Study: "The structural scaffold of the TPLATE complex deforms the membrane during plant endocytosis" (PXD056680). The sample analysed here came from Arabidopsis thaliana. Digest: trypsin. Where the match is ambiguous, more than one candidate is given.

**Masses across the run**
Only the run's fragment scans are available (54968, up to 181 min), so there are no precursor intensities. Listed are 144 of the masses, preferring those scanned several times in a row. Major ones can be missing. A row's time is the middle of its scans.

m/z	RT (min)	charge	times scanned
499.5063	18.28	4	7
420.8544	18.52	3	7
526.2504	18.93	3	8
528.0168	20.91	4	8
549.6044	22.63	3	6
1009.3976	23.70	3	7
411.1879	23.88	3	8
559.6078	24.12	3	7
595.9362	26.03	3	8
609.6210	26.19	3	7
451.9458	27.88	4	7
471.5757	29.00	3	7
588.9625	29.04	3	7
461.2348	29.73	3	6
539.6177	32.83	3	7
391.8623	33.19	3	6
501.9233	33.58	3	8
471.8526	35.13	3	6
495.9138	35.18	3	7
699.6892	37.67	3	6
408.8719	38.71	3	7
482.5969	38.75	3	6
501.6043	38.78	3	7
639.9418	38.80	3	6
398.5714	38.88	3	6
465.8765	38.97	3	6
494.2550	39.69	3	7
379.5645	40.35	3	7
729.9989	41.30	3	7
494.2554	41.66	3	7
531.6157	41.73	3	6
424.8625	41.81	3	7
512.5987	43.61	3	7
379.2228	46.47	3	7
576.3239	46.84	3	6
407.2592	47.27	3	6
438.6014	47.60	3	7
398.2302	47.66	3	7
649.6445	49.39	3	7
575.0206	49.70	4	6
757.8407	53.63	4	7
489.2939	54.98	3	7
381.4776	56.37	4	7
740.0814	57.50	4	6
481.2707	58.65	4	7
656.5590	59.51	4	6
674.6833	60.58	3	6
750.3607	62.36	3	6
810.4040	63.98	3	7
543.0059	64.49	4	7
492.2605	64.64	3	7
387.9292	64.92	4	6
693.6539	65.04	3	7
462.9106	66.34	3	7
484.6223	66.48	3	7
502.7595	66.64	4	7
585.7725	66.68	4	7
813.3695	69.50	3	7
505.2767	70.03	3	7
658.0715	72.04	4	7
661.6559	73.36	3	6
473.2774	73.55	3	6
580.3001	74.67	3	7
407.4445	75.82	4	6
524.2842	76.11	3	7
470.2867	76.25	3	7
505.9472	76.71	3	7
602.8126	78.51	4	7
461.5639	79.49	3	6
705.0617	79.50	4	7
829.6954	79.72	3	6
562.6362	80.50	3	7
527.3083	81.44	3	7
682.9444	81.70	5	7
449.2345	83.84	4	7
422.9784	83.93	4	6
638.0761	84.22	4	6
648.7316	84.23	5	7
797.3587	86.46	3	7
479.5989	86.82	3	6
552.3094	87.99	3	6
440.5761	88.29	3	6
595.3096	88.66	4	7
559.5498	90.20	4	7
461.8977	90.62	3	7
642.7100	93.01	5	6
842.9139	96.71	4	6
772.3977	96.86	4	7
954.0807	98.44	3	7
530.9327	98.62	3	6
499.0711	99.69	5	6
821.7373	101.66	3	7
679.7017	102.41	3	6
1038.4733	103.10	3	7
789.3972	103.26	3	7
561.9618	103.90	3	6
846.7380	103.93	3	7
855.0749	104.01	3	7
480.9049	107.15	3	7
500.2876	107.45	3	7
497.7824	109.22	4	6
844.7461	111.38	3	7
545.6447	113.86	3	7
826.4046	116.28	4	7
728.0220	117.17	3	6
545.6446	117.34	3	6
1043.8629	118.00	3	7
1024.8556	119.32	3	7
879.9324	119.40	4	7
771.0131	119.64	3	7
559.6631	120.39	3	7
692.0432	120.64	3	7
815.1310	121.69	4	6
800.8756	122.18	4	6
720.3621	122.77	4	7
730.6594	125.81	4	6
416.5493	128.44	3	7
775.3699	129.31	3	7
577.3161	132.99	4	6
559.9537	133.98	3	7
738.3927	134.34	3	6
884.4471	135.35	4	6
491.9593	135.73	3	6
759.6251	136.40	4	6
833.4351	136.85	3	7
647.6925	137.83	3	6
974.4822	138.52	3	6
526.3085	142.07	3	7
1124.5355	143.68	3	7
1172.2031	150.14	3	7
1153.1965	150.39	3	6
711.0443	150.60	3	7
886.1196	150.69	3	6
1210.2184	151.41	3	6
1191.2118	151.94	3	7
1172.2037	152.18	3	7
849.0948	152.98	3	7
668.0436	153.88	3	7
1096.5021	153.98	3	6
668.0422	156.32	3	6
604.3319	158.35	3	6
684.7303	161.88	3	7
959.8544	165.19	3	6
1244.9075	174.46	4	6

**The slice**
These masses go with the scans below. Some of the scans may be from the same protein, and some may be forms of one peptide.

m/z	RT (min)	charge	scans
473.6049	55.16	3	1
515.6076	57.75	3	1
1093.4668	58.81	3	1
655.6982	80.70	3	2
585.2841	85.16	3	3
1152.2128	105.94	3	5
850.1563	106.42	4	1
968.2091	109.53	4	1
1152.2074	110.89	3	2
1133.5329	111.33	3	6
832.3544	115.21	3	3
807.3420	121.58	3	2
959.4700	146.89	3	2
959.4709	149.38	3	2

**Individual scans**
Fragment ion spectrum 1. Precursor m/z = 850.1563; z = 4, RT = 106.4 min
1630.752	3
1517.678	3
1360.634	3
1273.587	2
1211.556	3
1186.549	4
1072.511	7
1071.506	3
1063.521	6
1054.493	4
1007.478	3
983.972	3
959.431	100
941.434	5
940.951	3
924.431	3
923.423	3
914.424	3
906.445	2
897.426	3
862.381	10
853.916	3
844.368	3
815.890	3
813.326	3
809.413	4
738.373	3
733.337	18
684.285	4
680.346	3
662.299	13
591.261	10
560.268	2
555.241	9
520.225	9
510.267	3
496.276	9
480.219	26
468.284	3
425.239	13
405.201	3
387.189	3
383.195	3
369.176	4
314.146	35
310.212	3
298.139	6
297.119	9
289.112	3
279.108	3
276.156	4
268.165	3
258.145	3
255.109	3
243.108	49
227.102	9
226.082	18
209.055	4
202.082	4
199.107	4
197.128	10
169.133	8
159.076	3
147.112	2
Proposed peptide: NQAPVLDAPFANHLGNGYSASSNLPEAAADEEK
Certainty: 99%
Protein: Calcium-binding EF hand family protein (ATEH1, Q9LM78)
Peak identities: y1 (147.112) | internal-SA (159.076) | internal-PV-CO (169.133) | internal-PV (197.128) | internal-PE-CO (199.107) | internal-SN (202.082) | b2-NH3 (226.082) | internal-PE (227.102) | b2 (243.108) | y2-H2O (258.145) | internal-APV (268.165) | y2 (276.156) | internal-SSN (289.112) | b3-NH3 (297.119) | internal-PEA (298.139) | internal-PVL (310.212) | b3 (314.146) | internal-PEAA (369.176) | y3-H2O (387.189) | y3 (405.201) | internal-PVLD (425.239) | y9^2 (480.219) | internal-PVLDA (496.276) | b5 (510.267) | y4 (520.225) | internal-PEAAAD (555.241) | y5 (591.261) | y6 (662.299) | internal-PFANHL (680.346) | y7 (733.337) | b7 (738.373) | b8 (809.413) | y8-H2O (844.368) | y8 (862.381) | y9 (959.431) | b19^2 (983.972) | y10-H2O (1054.493) | y10 (1072.511) | y11 (1186.549) | y12 (1273.587) | y13 (1360.634)

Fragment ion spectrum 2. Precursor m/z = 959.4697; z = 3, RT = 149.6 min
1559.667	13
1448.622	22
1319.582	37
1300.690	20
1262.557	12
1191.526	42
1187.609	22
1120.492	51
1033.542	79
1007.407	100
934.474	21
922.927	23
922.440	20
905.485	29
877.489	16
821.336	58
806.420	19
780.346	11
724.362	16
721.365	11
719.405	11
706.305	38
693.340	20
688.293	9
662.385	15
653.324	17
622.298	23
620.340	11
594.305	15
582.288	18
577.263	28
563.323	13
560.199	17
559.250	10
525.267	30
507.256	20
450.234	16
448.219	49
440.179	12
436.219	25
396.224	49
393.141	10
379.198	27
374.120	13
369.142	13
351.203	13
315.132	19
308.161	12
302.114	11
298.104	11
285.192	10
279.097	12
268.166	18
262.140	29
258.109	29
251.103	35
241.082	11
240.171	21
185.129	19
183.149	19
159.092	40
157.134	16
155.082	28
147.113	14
Proposed peptide: ALVD(-18.01)LPAGWQPGIQEGAALWDEEWDK
Certainty: 80%
Protein: Calcium-binding EF hand family protein (ATEH1, Q9LM78), if the peptide is right
Peak identities: y1 (147.113) | internal-PG (155.082) | a2 (157.134) | imm W (159.092) | b2 (185.129) | internal-QE (258.109) | y2 (262.140) | internal-PGI (268.166) | internal-WD (302.114) | internal-D(-18.01)LP (308.161) | internal-QEG (315.132) | internal-DEE (374.120) | internal-D(-18.01)LPA (379.198) | internal-QPGI (396.224) | y3 (448.219) | internal-PGIQE (525.267) | y4-H2O (559.250) | internal-WDEE (560.199) | y4 (577.263) | internal-PGIQEG (582.288) | b7 (662.385) | y5-H2O (688.293) | y5 (706.305) | b8 (719.405) | y13-NH3^2 (780.346) | y6 (821.336) | a9 (877.489) | b9 (905.485) | y16^2 (922.440) | y7 (1007.407) | b10 (1033.542) | y8 (1120.492) | b12 (1187.609) | y9 (1191.526) | y10 (1262.557) | b13 (1300.690) | y11 (1319.582) | y12 (1448.622) | y13-NH3 (1559.667)

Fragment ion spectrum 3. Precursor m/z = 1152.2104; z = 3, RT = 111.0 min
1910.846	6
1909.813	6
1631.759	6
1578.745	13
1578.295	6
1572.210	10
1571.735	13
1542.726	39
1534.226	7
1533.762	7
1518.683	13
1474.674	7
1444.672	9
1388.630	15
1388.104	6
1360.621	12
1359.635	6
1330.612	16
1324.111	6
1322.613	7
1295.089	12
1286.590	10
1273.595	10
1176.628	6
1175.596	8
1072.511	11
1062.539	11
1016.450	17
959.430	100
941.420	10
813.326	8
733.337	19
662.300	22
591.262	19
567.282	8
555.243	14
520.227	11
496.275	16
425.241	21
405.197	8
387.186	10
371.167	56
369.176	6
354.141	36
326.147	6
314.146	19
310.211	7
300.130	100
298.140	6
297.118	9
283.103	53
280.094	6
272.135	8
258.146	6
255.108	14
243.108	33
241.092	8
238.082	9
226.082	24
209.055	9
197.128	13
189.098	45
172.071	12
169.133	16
Relative to scan 1, the neutral mass is about 57.01 Da heavier. The peaks in common include scan 1's y4, y5, y6, y7, y9, y10, y12 and y13. Shifted by that mass: that scan's b2 to 300.130, b3 to 371.167, b5 to 567.282.
Proposed peptide: (+57.02)-NQAPVLDAPFANHLGNGYSASSNLPEAAADEEK
Certainty: 80%
Protein: Calcium-binding EF hand family protein (ATEH1, Q9LM78), if the peptide is right
Peak identities: internal-PV-CO (169.133) | b1 (172.071) | internal-PV (197.128) | y2-H2O (258.146) | a2 (272.135) | b2-NH3 (283.103) | internal-PEA (298.140) | b2 (300.130) | internal-PVL (310.211) | b3-NH3 (354.141) | internal-PEAA (369.176) | b3 (371.167) | y3-H2O (387.186) | y3 (405.197) | internal-PVLD (425.241) | internal-PVLDA (496.275) | y4 (520.227) | internal-PEAAAD (555.243) | b5 (567.282) | y5 (591.262) | y6 (662.300) | y7 (733.337) | y9-H2O (941.420) | y9 (959.430) | y10 (1072.511) | y12 (1273.595) | y25-NH3^2 (1286.590) | y25^2 (1295.089) | y26^2 (1330.612) | y13 (1360.621) | y27^2 (1388.104) | b27-NH3^2 (1388.630) | y28^2 (1444.672) | y15 (1518.683) | y30-NH3^2 (1534.226) | y30^2 (1542.726) | y19 (1909.813)

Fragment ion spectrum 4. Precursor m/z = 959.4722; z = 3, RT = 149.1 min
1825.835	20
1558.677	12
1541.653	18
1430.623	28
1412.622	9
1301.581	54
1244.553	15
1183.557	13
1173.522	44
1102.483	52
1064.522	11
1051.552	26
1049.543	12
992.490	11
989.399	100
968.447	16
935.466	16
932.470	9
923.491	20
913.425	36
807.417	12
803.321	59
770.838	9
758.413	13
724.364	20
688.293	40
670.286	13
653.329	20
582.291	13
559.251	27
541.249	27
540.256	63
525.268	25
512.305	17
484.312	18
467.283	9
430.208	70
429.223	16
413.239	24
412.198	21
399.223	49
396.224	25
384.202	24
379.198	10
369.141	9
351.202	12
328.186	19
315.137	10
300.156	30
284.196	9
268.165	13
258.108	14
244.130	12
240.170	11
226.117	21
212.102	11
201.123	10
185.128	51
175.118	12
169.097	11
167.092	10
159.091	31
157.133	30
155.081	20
Proposed peptide: ALVDLPAGWQPGIQEGAALWDEEWD(-18.01)K
Certainty: 90%
Protein: Calcium-binding EF hand family protein (ATEH1, Q9LM78)
Peak identities: internal-PG (155.081) | a2 (157.133) | imm W (159.091) | internal-PA (169.097) | b2 (185.128) | y2-H2O (226.117) | y2 (244.130) | internal-QE (258.108) | internal-PGI (268.165) | b3 (284.196) | internal-LVD (328.186) | internal-QPGI (396.224) | b4 (399.223) | y3-H2O (412.198) | y3 (430.208) | a5 (484.312) | b5 (512.305) | internal-PGIQE (525.268) | internal-PAGWQ (540.256) | y4 (559.251) | internal-PGIQEG (582.291) | y5-H2O (670.286) | y5 (688.293) | y13-H2O^2 (770.838) | y6 (803.321) | y16^2 (913.425) | b9 (923.491) | y17-H2O^2 (968.447) | y7 (989.399) | b10 (1051.552) | y8 (1102.483) | y9 (1173.522) | y10 (1244.553) | y11 (1301.581) | y12-H2O (1412.622) | y12 (1430.623) | y13-NH3 (1541.653) | y13 (1558.677) | y16 (1825.835)

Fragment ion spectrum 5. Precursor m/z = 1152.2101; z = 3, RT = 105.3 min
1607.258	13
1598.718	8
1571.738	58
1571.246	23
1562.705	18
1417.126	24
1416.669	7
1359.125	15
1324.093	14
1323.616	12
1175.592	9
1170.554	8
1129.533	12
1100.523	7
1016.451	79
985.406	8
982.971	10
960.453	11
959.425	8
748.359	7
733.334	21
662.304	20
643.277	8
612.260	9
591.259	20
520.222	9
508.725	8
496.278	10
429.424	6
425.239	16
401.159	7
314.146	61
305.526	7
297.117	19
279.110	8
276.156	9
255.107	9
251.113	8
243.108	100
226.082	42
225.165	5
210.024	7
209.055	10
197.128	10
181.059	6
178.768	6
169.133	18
Proposed peptide: NQAPVLDAPFANHLGNGYSASSNLPE(+57.02)AAADEEK
Certainty: 40%
Protein: Calcium-binding EF hand family protein (ATEH1, Q9LM78), if the peptide is right
Peak identities: internal-PV-CO (169.133) | internal-PV (197.128) | b2-NH3 (226.082) | b2 (243.108) | y2 (276.156) | b3-NH3 (297.117) | b3 (314.146) | internal-PVLD (425.239) | internal-PVLDA (496.278) | y9^2 (508.725) | y4 (520.222) | y5 (591.259) | internal-PE(+57.02)AAAD (612.260) | y6 (662.304) | y7 (733.334) | y9 (1016.451) | y10 (1129.533) | y25^2 (1323.616) | y26^2 (1359.125) | y30-NH3^2 (1562.705) | y30^2 (1571.246) | y30^2 13C (1571.738)

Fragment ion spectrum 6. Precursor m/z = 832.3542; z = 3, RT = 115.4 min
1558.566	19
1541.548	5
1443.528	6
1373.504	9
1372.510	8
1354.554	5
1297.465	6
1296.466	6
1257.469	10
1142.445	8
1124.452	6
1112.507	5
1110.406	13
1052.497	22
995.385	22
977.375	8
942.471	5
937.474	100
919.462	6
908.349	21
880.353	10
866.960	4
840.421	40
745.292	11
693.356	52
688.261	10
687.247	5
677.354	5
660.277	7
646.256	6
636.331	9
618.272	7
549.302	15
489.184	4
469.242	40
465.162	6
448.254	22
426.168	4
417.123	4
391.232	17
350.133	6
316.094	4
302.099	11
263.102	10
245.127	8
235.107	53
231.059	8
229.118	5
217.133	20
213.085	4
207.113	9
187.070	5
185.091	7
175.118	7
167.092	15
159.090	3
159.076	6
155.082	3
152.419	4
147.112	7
Proposed peptide: DFSGSH(+57.02)GYSFDDADPFGSTGPFK
Certainty: 70%
Protein: Calcium-binding EF hand family protein (ATEH1, Q9LM78), if the peptide is right
Peak identities: y1 (147.112) | internal-GP (155.082) | internal-TG (159.076) | internal-DP-CO (185.091) | internal-DA (187.070) | internal-DP (213.085) | internal-PF-CO (217.133) | internal-DD (231.059) | a2 (235.107) | internal-PF (245.127) | b2 (263.102) | internal-DDA (302.099) | b3 (350.133) | y3 (391.232) | internal-DDAD (417.123) | internal-SGSH(+57.02) (426.168) | y4 (448.254) | internal-SFDD (465.162) | y9^2 (469.242) | b9-H2O^2 (489.184) | y5 (549.302) | y6 (636.331) | b6 (688.261) | y7 (693.356) | b7 (745.292) | y8 (840.421) | a8 (880.353) | b8 (908.349) | y9-H2O (919.462) | y9 (937.474) | b9-H2O (977.375) | b9 (995.385) | y10 (1052.497) | b10-H2O (1124.452) | b10 (1142.445) | b11 (1257.469) | b12 (1372.510) | b12 13C (1373.504) | b13 (1443.528) | b14 (1558.566)

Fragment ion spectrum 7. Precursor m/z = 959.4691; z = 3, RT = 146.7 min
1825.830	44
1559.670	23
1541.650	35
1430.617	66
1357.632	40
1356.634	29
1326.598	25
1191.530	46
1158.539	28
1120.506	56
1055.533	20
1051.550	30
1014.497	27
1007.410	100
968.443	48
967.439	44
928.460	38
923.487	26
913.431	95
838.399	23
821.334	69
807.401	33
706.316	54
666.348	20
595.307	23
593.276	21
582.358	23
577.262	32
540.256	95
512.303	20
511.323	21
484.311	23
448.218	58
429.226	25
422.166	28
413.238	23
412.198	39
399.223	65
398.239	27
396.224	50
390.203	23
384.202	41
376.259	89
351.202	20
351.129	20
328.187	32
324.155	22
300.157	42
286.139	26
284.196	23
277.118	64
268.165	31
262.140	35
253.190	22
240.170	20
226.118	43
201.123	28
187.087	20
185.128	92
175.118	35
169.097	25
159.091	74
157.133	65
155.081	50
Same precursor as scan 4, but 2 min earlier. A modification may sit on another residue here, which would move the fragments between the two sites. Shared peaks include that scan's b3, b4, b5, b9, b10, y12, y16 and y16^2.
Proposed peptide: ALVDLPAGWQPGIQE(-18.01)GAALWDEEWDK
Certainty: 85%
Protein: Calcium-binding EF hand family protein (ATEH1, Q9LM78)
Peak identities: internal-PG (155.081) | a2 (157.133) | imm W (159.091) | internal-PA (169.097) | b2 (185.128) | internal-QP (226.118) | y2 (262.140) | internal-PGI (268.165) | b3 (284.196) | internal-LVD (328.187) | internal-QPGI (396.224) | b4 (399.223) | internal-WQP (412.198) | y3 (448.218) | a5 (484.311) | b5 (512.303) | internal-PAGWQ (540.256) | y4 (577.262) | y5 (706.316) | y6 (821.334) | y16^2 (913.431) | b9 (923.487) | y17-H2O^2 (968.443) | y7 (1007.410) | b10 (1051.550) | y8 (1120.506) | y9 (1191.530) | y12 (1430.617) | y13-NH3 (1541.650) | y16 (1825.830)

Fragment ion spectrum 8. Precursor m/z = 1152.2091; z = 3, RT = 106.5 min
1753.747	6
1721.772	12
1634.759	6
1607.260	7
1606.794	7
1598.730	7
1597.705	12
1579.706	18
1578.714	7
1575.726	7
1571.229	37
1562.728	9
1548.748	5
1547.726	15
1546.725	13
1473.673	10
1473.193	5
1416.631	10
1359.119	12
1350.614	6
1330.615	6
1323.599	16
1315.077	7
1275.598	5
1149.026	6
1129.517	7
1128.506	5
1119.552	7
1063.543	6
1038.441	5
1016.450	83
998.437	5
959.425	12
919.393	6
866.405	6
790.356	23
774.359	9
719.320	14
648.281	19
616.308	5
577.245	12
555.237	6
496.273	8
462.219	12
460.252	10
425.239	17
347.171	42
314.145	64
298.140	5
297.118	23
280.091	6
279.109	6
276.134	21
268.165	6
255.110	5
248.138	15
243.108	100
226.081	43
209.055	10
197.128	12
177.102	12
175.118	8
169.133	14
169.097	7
Proposed peptide: NQAPVLDAPFANHLGNGYSASSNLPEAAADE(+57.02)EK
Certainty: 40%
Next best: NQAPVLDAPFANHLGNGYSASSNLPEAAADEE(+57.02)K 35%
Protein: Calcium-binding EF hand family protein (ATEH1, Q9LM78), if the peptide is right
Peak identities, assuming the first: internal-AP (169.097) | internal-PV-CO (169.133) | internal-PV (197.128) | b2-NH3 (226.081) | b2 (243.108) | internal-APV (268.165) | b3-NH3 (297.118) | internal-PEA (298.140) | b3 (314.145) | internal-PVLD (425.239) | y3 (462.219) | internal-PVLDA (496.273) | internal-PEAAAD (555.237) | y4 (577.245) | y5 (648.281) | y6 (719.320) | y7 (790.356) | y8 (919.393) | y9-H2O (998.437) | y9 (1016.450) | y10 (1129.517) | y25-NH3^2 (1315.077) | y25^2 (1323.599) | y12 (1330.615) | y26-NH3^2 (1350.614) | y26^2 (1359.119) | y27^2 (1416.631) | y28^2 (1473.193) | y30-NH3^2 (1562.728) | y30^2 (1571.229) | y15 (1575.726) | y16-NH3 (1721.772)

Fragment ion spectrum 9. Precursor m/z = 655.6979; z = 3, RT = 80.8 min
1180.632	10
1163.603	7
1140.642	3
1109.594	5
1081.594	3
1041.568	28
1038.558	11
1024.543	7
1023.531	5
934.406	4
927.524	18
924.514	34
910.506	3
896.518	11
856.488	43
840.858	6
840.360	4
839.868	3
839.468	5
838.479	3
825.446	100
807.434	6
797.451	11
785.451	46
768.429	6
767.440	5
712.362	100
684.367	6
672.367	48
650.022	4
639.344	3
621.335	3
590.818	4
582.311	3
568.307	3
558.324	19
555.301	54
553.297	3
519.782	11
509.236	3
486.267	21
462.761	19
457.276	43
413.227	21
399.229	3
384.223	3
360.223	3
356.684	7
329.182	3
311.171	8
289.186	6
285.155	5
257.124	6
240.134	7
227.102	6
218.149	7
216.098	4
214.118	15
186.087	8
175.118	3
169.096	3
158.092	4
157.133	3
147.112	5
Proposed peptide: RDLTPEIVNAALNTPAAAK
Certainty: 99%
Protein: Calcium-binding EF hand family protein (ATEH1, Q9LM78)
Peak identities: y1 (147.112) | internal-NA-CO (158.092) | internal-PA (169.096) | internal-NA (186.087) | internal-VN (214.118) | internal-NT (216.098) | y2 (218.149) | internal-PE (227.102) | internal-PAA (240.134) | internal-NAA (257.124) | internal-VNA (285.155) | y3 (289.186) | internal-PAAA (311.171) | internal-LNT (329.182) | b6^2 (356.684) | y4 (360.223) | y8-H2O^2 (384.223) | b7^2 (413.227) | y5 (457.276) | b8^2 (462.761) | b4 (486.267) | b9^2 (519.782) | internal-PEIVN (553.297) | b10^2 (555.301) | y6 (558.324) | b11-NH3^2 (582.311) | b11^2 (590.818) | precursor-NH3^3 (650.022) | y7 (672.367) | a6 (684.367) | b6 (712.362) | y8-H2O (767.440) | y8-NH3 (768.429) | y8 (785.451) | a7 (797.451) | b7-H2O (807.434) | b7 (825.446) | y9-H2O (838.479) | y9-NH3 (839.468) | y9 (856.488) | a8 (896.518) | y10-NH3 (910.506) | b8 (924.514) | y10 (927.524) | y11-NH3 (1024.543) | b9 (1038.558) | y11 (1041.568) | a10 (1081.594) | b10 (1109.594) | y12 (1140.642) | b11-NH3 (1163.603) | b11 (1180.632)

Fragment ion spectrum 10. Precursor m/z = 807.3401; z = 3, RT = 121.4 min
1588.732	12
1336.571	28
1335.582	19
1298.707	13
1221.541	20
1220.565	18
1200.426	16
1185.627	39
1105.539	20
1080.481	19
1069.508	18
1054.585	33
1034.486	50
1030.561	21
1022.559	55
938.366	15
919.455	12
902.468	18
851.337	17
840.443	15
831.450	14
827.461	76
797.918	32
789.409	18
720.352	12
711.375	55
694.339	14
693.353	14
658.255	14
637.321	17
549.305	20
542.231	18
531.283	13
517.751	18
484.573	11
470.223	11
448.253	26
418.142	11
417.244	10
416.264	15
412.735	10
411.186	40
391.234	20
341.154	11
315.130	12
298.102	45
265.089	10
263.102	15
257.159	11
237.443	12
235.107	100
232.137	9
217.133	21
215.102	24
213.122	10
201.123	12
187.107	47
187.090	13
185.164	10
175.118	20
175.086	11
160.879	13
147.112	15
Proposed peptide: DFSGSHGYSFDDAD(-18.01)PFGSTGPFK
Certainty: 50%
Next best: DFSGSHGYSFDDADPFGS(-18.01)TGPFK 10%
Protein: Calcium-binding EF hand family protein (ATEH1, Q9LM78), if the peptide is right
Peak identities, assuming the first: y1 (147.112) | a2 (235.107) | b2 (263.102) | y3 (391.234) | y4 (448.253) | y10^2 (517.751) | y5-H2O (531.283) | y5 (549.305) | b12^2 (658.255) | y7 (693.353) | b8 (851.337) | y9-H2O (919.455) | b9 (938.366) | y10 (1034.486) | y11 (1105.539) | y12 (1220.565) | y13 (1335.582)

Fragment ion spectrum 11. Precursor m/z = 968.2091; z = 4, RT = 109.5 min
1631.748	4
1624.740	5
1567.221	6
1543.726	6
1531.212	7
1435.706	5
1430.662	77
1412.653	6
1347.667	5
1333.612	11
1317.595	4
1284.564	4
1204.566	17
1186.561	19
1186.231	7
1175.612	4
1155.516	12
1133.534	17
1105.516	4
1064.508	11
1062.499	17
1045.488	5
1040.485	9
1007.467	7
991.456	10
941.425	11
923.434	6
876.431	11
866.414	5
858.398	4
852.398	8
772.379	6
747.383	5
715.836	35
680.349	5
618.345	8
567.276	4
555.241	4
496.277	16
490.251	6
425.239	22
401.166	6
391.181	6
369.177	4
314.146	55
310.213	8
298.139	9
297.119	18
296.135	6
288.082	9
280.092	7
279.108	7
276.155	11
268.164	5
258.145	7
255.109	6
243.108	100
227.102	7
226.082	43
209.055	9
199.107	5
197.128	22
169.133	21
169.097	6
Against scan 1, this peptide measures about 472.21 Da heavier. Recurring here: that scan's b2, b3 and y2.
Proposed peptide: NQAPVLDAPFANHLGN(+0.98)GYSASSNLPEAAADEEKVDEK
Certainty: 60%
Next best: NQAPVLDAPFAN(+0.98)HLGNGYSASSNLPEAAADEEKVDEK 10%
Protein: Calcium-binding EF hand family protein (ATEH1, Q9LM78), if the peptide is right
Peak identities, assuming the first: internal-AP (169.097) | internal-PV-CO (169.133) | internal-PV (197.128) | internal-PE-CO (199.107) | b2-NH3 (226.082) | internal-PE (227.102) | b2 (243.108) | y2-H2O (258.145) | internal-APV (268.164) | y2 (276.155) | b3-H2O (296.135) | b3-NH3 (297.119) | internal-PEA (298.139) | internal-PVL (310.213) | b3 (314.146) | internal-PEAA (369.177) | y3 (391.181) | internal-PVLD (425.239) | y4 (490.251) | internal-PVLDA (496.277) | internal-PEAAAD (555.241) | y10^2 (567.276) | y5 (618.345) | internal-PFANHL (680.349) | y13^2 (715.836) | y6 (747.383) | y14^2 (772.379) | y7 (876.431) | y8 (991.456) | y9 (1062.499) | y21^2 (1105.516) | y10 (1133.534) | b23-NH3^2 (1155.516) | y34^3 (1186.231) | y11-H2O (1186.561) | y11 (1204.566) | y12 (1333.612) | y13-H2O (1412.653) | y13 (1430.662) | y29^2 (1531.212)

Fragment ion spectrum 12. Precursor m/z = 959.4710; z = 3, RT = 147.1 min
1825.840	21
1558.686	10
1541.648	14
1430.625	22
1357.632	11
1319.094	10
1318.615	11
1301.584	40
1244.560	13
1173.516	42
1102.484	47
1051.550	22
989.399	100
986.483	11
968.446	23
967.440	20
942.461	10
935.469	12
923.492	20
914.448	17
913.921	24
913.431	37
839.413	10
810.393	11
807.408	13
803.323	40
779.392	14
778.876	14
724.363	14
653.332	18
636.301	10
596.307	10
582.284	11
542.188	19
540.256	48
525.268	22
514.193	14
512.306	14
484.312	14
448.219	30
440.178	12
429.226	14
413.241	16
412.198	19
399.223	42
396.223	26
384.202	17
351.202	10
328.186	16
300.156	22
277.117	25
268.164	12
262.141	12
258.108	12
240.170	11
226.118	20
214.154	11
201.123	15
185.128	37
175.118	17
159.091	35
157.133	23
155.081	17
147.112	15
Proposed peptide: ALVDLPAGWQPGIQEGAALWD(-18.01)EEWDK
Certainty: 40%
Next best: ALVDLPAGWQPGIQEGAALWDE(-18.01)EWDK 25%; ALVDLPAGWQPGIQEGAALWDEE(-18.01)WDK 25%
Protein: Calcium-binding EF hand family protein (ATEH1, Q9LM78)
Peak identities, assuming the first: y1 (147.112) | internal-PG (155.081) | a2 (157.133) | imm W (159.091) | b2 (185.128) | internal-QP (226.118) | internal-QE (258.108) | y2 (262.141) | internal-PGI (268.164) | internal-LVD (328.186) | internal-QPGI (396.223) | b4 (399.223) | internal-WQP (412.198) | y3 (448.219) | a5 (484.312) | b5 (512.306) | internal-PGIQE (525.268) | internal-PAGWQ (540.256) | internal-WD(-18.01)EE (542.188) | internal-PGIQEG (582.284) | y6 (803.323) | y16^2 (913.431) | b9 (923.492) | y17-H2O^2 (968.446) | y7 (989.399) | b10 (1051.550) | y8 (1102.484) | y9 (1173.516) | y10 (1244.560) | y11 (1301.584) | y12 (1430.625) | y13-NH3 (1541.648) | y13 (1558.686) | y16 (1825.840)

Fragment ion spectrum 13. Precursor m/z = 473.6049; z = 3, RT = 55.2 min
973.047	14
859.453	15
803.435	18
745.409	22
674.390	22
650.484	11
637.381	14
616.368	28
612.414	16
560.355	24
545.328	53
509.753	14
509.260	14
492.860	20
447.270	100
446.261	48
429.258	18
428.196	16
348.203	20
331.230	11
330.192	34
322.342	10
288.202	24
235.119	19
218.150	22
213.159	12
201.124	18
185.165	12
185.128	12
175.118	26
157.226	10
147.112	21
Proposed peptide: HPIVINEAVDLAK
Certainty: 99%
Protein: NusB/RsmB/TIM44 domain-containing protein (At4g26370, A0A654FSY8)
Peak identities: y1 (147.112) | internal-LA (185.128) | internal-IV-CO (185.165) | y2-NH3 (201.124) | internal-IV (213.159) | y2 (218.150) | b2 (235.119) | b3-H2O (330.192) | y3 (331.230) | b3 (348.203) | b4-H2O (429.258) | y4 (446.261) | b4 (447.270) | y5 (545.328) | b5 (560.355) | y6 (616.368) | b6 (674.390) | y7 (745.409) | b7 (803.435) | y8 (859.453)

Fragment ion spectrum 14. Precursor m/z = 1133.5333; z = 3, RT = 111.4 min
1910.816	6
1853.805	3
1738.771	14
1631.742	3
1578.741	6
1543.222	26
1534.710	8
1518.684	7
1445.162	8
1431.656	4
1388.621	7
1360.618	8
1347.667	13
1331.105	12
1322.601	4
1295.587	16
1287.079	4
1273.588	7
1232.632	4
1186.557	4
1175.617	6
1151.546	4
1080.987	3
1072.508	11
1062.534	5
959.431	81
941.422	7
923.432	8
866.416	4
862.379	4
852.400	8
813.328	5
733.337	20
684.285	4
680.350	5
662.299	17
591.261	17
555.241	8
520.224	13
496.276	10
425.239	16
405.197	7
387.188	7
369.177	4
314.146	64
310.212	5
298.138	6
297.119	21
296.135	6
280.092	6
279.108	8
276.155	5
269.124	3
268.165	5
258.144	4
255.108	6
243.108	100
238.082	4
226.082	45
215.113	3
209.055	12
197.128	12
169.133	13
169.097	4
Against scan 1, the neutral mass is about 0.98 Da heavier. Shared peaks include scan 1's y6, y7, y8, y9, y10, y11, y12 and y13.
Proposed peptide: NQAPVLDAPFANHLGN(+0.98)GYSASSNLPEAAADEEK
Certainty: 98%
Protein: Calcium-binding EF hand family protein (ATEH1, Q9LM78)
Peak identities: internal-AP (169.097) | internal-PV-CO (169.133) | internal-PV (197.128) | a2 (215.113) | b2-NH3 (226.082) | b2 (243.108) | y2-H2O (258.144) | internal-APV (268.165) | y2 (276.155) | y5^2 (296.135) | b3-NH3 (297.119) | internal-PEA (298.138) | internal-PVL (310.212) | b3 (314.146) | internal-PEAA (369.177) | y3-H2O (387.188) | y3 (405.197) | internal-PVLD (425.239) | internal-PVLDA (496.276) | y4 (520.224) | internal-PEAAAD (555.241) | y5 (591.261) | y6 (662.299) | internal-PFANHL (680.350) | y7 (733.337) | y8 (862.379) | y9-H2O (941.422) | y9 (959.431) | y10 (1072.508) | y21^2 (1080.987) | y11 (1186.557) | y12 (1273.588) | y25-NH3^2 (1287.079) | y25^2 (1295.587) | y26-NH3^2 (1322.601) | y26^2 (1331.105) | y13 (1360.618) | y27^2 (1388.621) | y14 (1431.656) | y28^2 (1445.162) | y15 (1518.684) | y30-NH3^2 (1534.710) | y30^2 (1543.222) | y31^2 (1578.741) | y17 (1738.771) | y18 (1853.805) | y19 (1910.816)

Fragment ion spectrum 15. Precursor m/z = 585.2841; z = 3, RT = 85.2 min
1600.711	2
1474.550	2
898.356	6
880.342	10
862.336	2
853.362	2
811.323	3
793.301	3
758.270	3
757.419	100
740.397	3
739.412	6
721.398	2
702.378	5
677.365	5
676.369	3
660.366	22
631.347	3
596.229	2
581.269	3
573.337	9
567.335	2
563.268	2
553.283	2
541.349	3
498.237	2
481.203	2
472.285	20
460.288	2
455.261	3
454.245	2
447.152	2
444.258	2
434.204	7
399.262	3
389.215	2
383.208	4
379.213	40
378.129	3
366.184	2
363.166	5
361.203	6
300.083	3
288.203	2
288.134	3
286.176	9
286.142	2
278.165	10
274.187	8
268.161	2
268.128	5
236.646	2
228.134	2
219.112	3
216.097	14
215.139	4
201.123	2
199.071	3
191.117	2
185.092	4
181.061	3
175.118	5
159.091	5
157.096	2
Proposed peptide: SQFAFDDSVPSTPLSR
Certainty: 99%
Protein: Calcium-binding EF hand family protein (ATEH1, Q9LM78)
Peak identities: internal-PS-CO (157.096) | y1 (175.118) | internal-PS (185.092) | internal-FA-CO (191.117) | b2-NH3 (199.071) | internal-LS (201.123) | b2 (216.097) | internal-FA (219.112) | y4-NH3^2 (228.134) | y4^2 (236.646) | y5-H2O^2 (278.165) | b3 (363.166) | internal-FAF (366.184) | internal-FDD (378.129) | y7^2 (379.213) | b4 (434.204) | y4-NH3 (455.261) | y4 (472.285) | b5-H2O (563.268) | y5 (573.337) | b5 (581.269) | y6 (660.366) | y7-H2O (739.412) | y7-NH3 (740.397) | y7 (757.419) | b7 (811.323) | b8-H2O (880.342) | b8 (898.356)

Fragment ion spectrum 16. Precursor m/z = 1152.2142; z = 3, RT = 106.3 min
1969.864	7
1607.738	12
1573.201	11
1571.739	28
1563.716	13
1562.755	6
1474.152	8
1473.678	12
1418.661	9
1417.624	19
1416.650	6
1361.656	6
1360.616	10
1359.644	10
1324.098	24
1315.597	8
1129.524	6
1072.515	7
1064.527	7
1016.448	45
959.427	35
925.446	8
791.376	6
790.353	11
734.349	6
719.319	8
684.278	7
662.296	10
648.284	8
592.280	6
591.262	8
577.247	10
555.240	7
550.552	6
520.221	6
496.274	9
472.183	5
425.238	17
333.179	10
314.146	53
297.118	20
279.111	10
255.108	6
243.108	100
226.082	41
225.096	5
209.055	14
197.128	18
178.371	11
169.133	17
Proposed peptide: NQAPVLDAPFANHLGNGYSASSNLPEAAADEE(+57.02)K
Certainty: 30%
Protein: Calcium-binding EF hand family protein (ATEH1, Q9LM78), if the peptide is right
Peak identities: internal-PV-CO (169.133) | internal-PV (197.128) | b2-H2O (225.096) | b2-NH3 (226.082) | b2 (243.108) | b3-NH3 (297.118) | b3 (314.146) | y2 (333.179) | internal-PVLD (425.238) | internal-PVLDA (496.274) | internal-PEAAAD (555.240) | y4 (577.247) | y5 (648.284) | y6 (719.319) | y7 (790.353) | y9 (1016.448) | y10 (1129.524) | b27-H2O^2 (1359.644) | y27^2 (1416.650) | y13 (1417.624) | y30-NH3^2 (1562.755)

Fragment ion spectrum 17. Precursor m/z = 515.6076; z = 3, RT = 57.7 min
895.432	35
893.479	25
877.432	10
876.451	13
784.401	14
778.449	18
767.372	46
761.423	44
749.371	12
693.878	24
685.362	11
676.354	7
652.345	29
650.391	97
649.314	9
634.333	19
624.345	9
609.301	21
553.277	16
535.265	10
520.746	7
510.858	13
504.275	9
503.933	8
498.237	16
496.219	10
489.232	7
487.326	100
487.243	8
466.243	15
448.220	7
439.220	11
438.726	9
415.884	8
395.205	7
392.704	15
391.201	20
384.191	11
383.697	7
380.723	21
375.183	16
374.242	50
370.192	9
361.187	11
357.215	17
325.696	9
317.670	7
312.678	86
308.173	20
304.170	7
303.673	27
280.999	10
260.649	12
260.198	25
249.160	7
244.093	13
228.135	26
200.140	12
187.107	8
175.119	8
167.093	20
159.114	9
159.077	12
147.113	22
Proposed peptide: GTLH(+57.02)SVDQYLNIK
Certainty: 70%
Protein: Sm-like protein LSM2 (LSM2, Q1H595), if the peptide is right
Peak identities: y1 (147.113) | b2 (159.077) | internal-SV-CO (159.114) | internal-SV (187.107) | internal-LN-CO (200.140) | internal-LN (228.135) | internal-DQ (244.093) | y2 (260.198) | internal-LH(+57.02) (308.173) | b6-H2O^2 (317.670) | y5^2 (325.696) | y3-NH3 (357.215) | y3 (374.242) | b7-H2O^2 (375.183) | b7^2 (384.191) | internal-YLN (391.201) | internal-LH(+57.02)S (395.205) | y7-NH3^2 (438.726) | b8^2 (448.220) | b4 (466.243) | y4 (487.326) | internal-H(+57.02)SVD (496.219) | b9-H2O^2 (520.746) | b5-H2O (535.265) | b5 (553.277) | a6 (624.345) | b6-H2O (634.333) | y5 (650.391) | b6 (652.345) | y11-NH3^2 (685.362) | y11^2 (693.878) | y6-NH3 (761.423) | b7 (767.372) | y6 (778.449) | y7-NH3 (876.451) | y7 (893.479) | b8 (895.432)

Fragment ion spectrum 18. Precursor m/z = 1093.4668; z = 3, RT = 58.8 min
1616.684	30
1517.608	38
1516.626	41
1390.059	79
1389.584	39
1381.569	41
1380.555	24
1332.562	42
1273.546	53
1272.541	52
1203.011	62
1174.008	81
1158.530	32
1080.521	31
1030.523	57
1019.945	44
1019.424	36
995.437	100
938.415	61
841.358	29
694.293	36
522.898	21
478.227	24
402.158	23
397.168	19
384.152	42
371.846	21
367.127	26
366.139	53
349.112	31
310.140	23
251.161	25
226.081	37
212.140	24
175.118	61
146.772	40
Proposed peptide: ENGTVDDGSGPPDSPTHVEDNYGPFSETSDR
Certainty: 90%
Protein: Calcium-binding EF hand family protein (ATEH1, Q9LM78)
Peak identities: y1 (175.118) | b2-H2O (226.081) | internal-PPD (310.140) | b4-H2O (384.152) | internal-PPDS (397.168) | b4 (402.158) | y4 (478.227) | y6 (694.293) | y7 (841.358) | y8 (938.415) | y9 (995.437) | y18^2 (1019.424) | y21^2 (1174.008) | y11 (1272.541) | y11 13C (1273.546) | y26-H2O^2 (1380.555) | y26^2 (1389.584) | y13 (1516.626)

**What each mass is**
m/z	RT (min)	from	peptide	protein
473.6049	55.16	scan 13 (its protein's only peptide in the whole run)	HPIVINEAVDLAK	NusB/RsmB/TIM44 domain-containing protein (A0A654FSY8) (rests on one peptide)
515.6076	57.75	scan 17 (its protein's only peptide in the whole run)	GTLH(+57.02)SVDQYLNIK (uncertain)	LSM2, if the peptide is right (rests on one peptide)
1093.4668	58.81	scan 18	ENGTVDDGSGPPDSPTHVEDNYGPFSETSDR	ATEH1
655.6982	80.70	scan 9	RDLTPEIVNAALNTPAAAK	ATEH1
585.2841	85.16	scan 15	SQFAFDDSVPSTPLSR	ATEH1
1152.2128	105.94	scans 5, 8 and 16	NQAPVLDAPFANHLGNGYSASSNLPEAAADE(+57.02)EK (only a guess)	ATEH1, if the peptide is right
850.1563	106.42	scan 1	NQAPVLDAPFANHLGNGYSASSNLPEAAADEEK	ATEH1
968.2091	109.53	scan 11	NQAPVLDAPFANHLGN(+0.98)GYSASSNLPEAAADEEKVDEK (uncertain)	ATEH1, if the peptide is right
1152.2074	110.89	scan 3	(+57.02)-NQAPVLDAPFANHLGNGYSASSNLPEAAADEEK (uncertain)	ATEH1, if the peptide is right
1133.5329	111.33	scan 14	NQAPVLDAPFANHLGN(+0.98)GYSASSNLPEAAADEEK	ATEH1
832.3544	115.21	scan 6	DFSGSH(+57.02)GYSFDDADPFGSTGPFK (uncertain)	ATEH1, if the peptide is right
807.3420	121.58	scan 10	DFSGSHGYSFDDAD(-18.01)PFGSTGPFK (only a guess)	ATEH1, if the peptide is right
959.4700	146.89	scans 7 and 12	ALVDLPAGWQPGIQE(-18.01)GAALWDEEWDK	ATEH1
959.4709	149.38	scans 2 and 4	ALVDLPAGWQPGIQEGAALWDEEWD(-18.01)K	ATEH1

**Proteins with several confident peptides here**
- Scans 1, 4, 7, 9, 12, 14, 15 and 18: 5 peptides of Calcium-binding EF hand family protein (ATEH1, Q9LM78). These scans cover residues 79-97, 508-540, 678-703, 728-758 and 859-874 of its 1019 residues. Scans 2, 3, 5, 6, 8, 10, 11 and 16 may belong here too.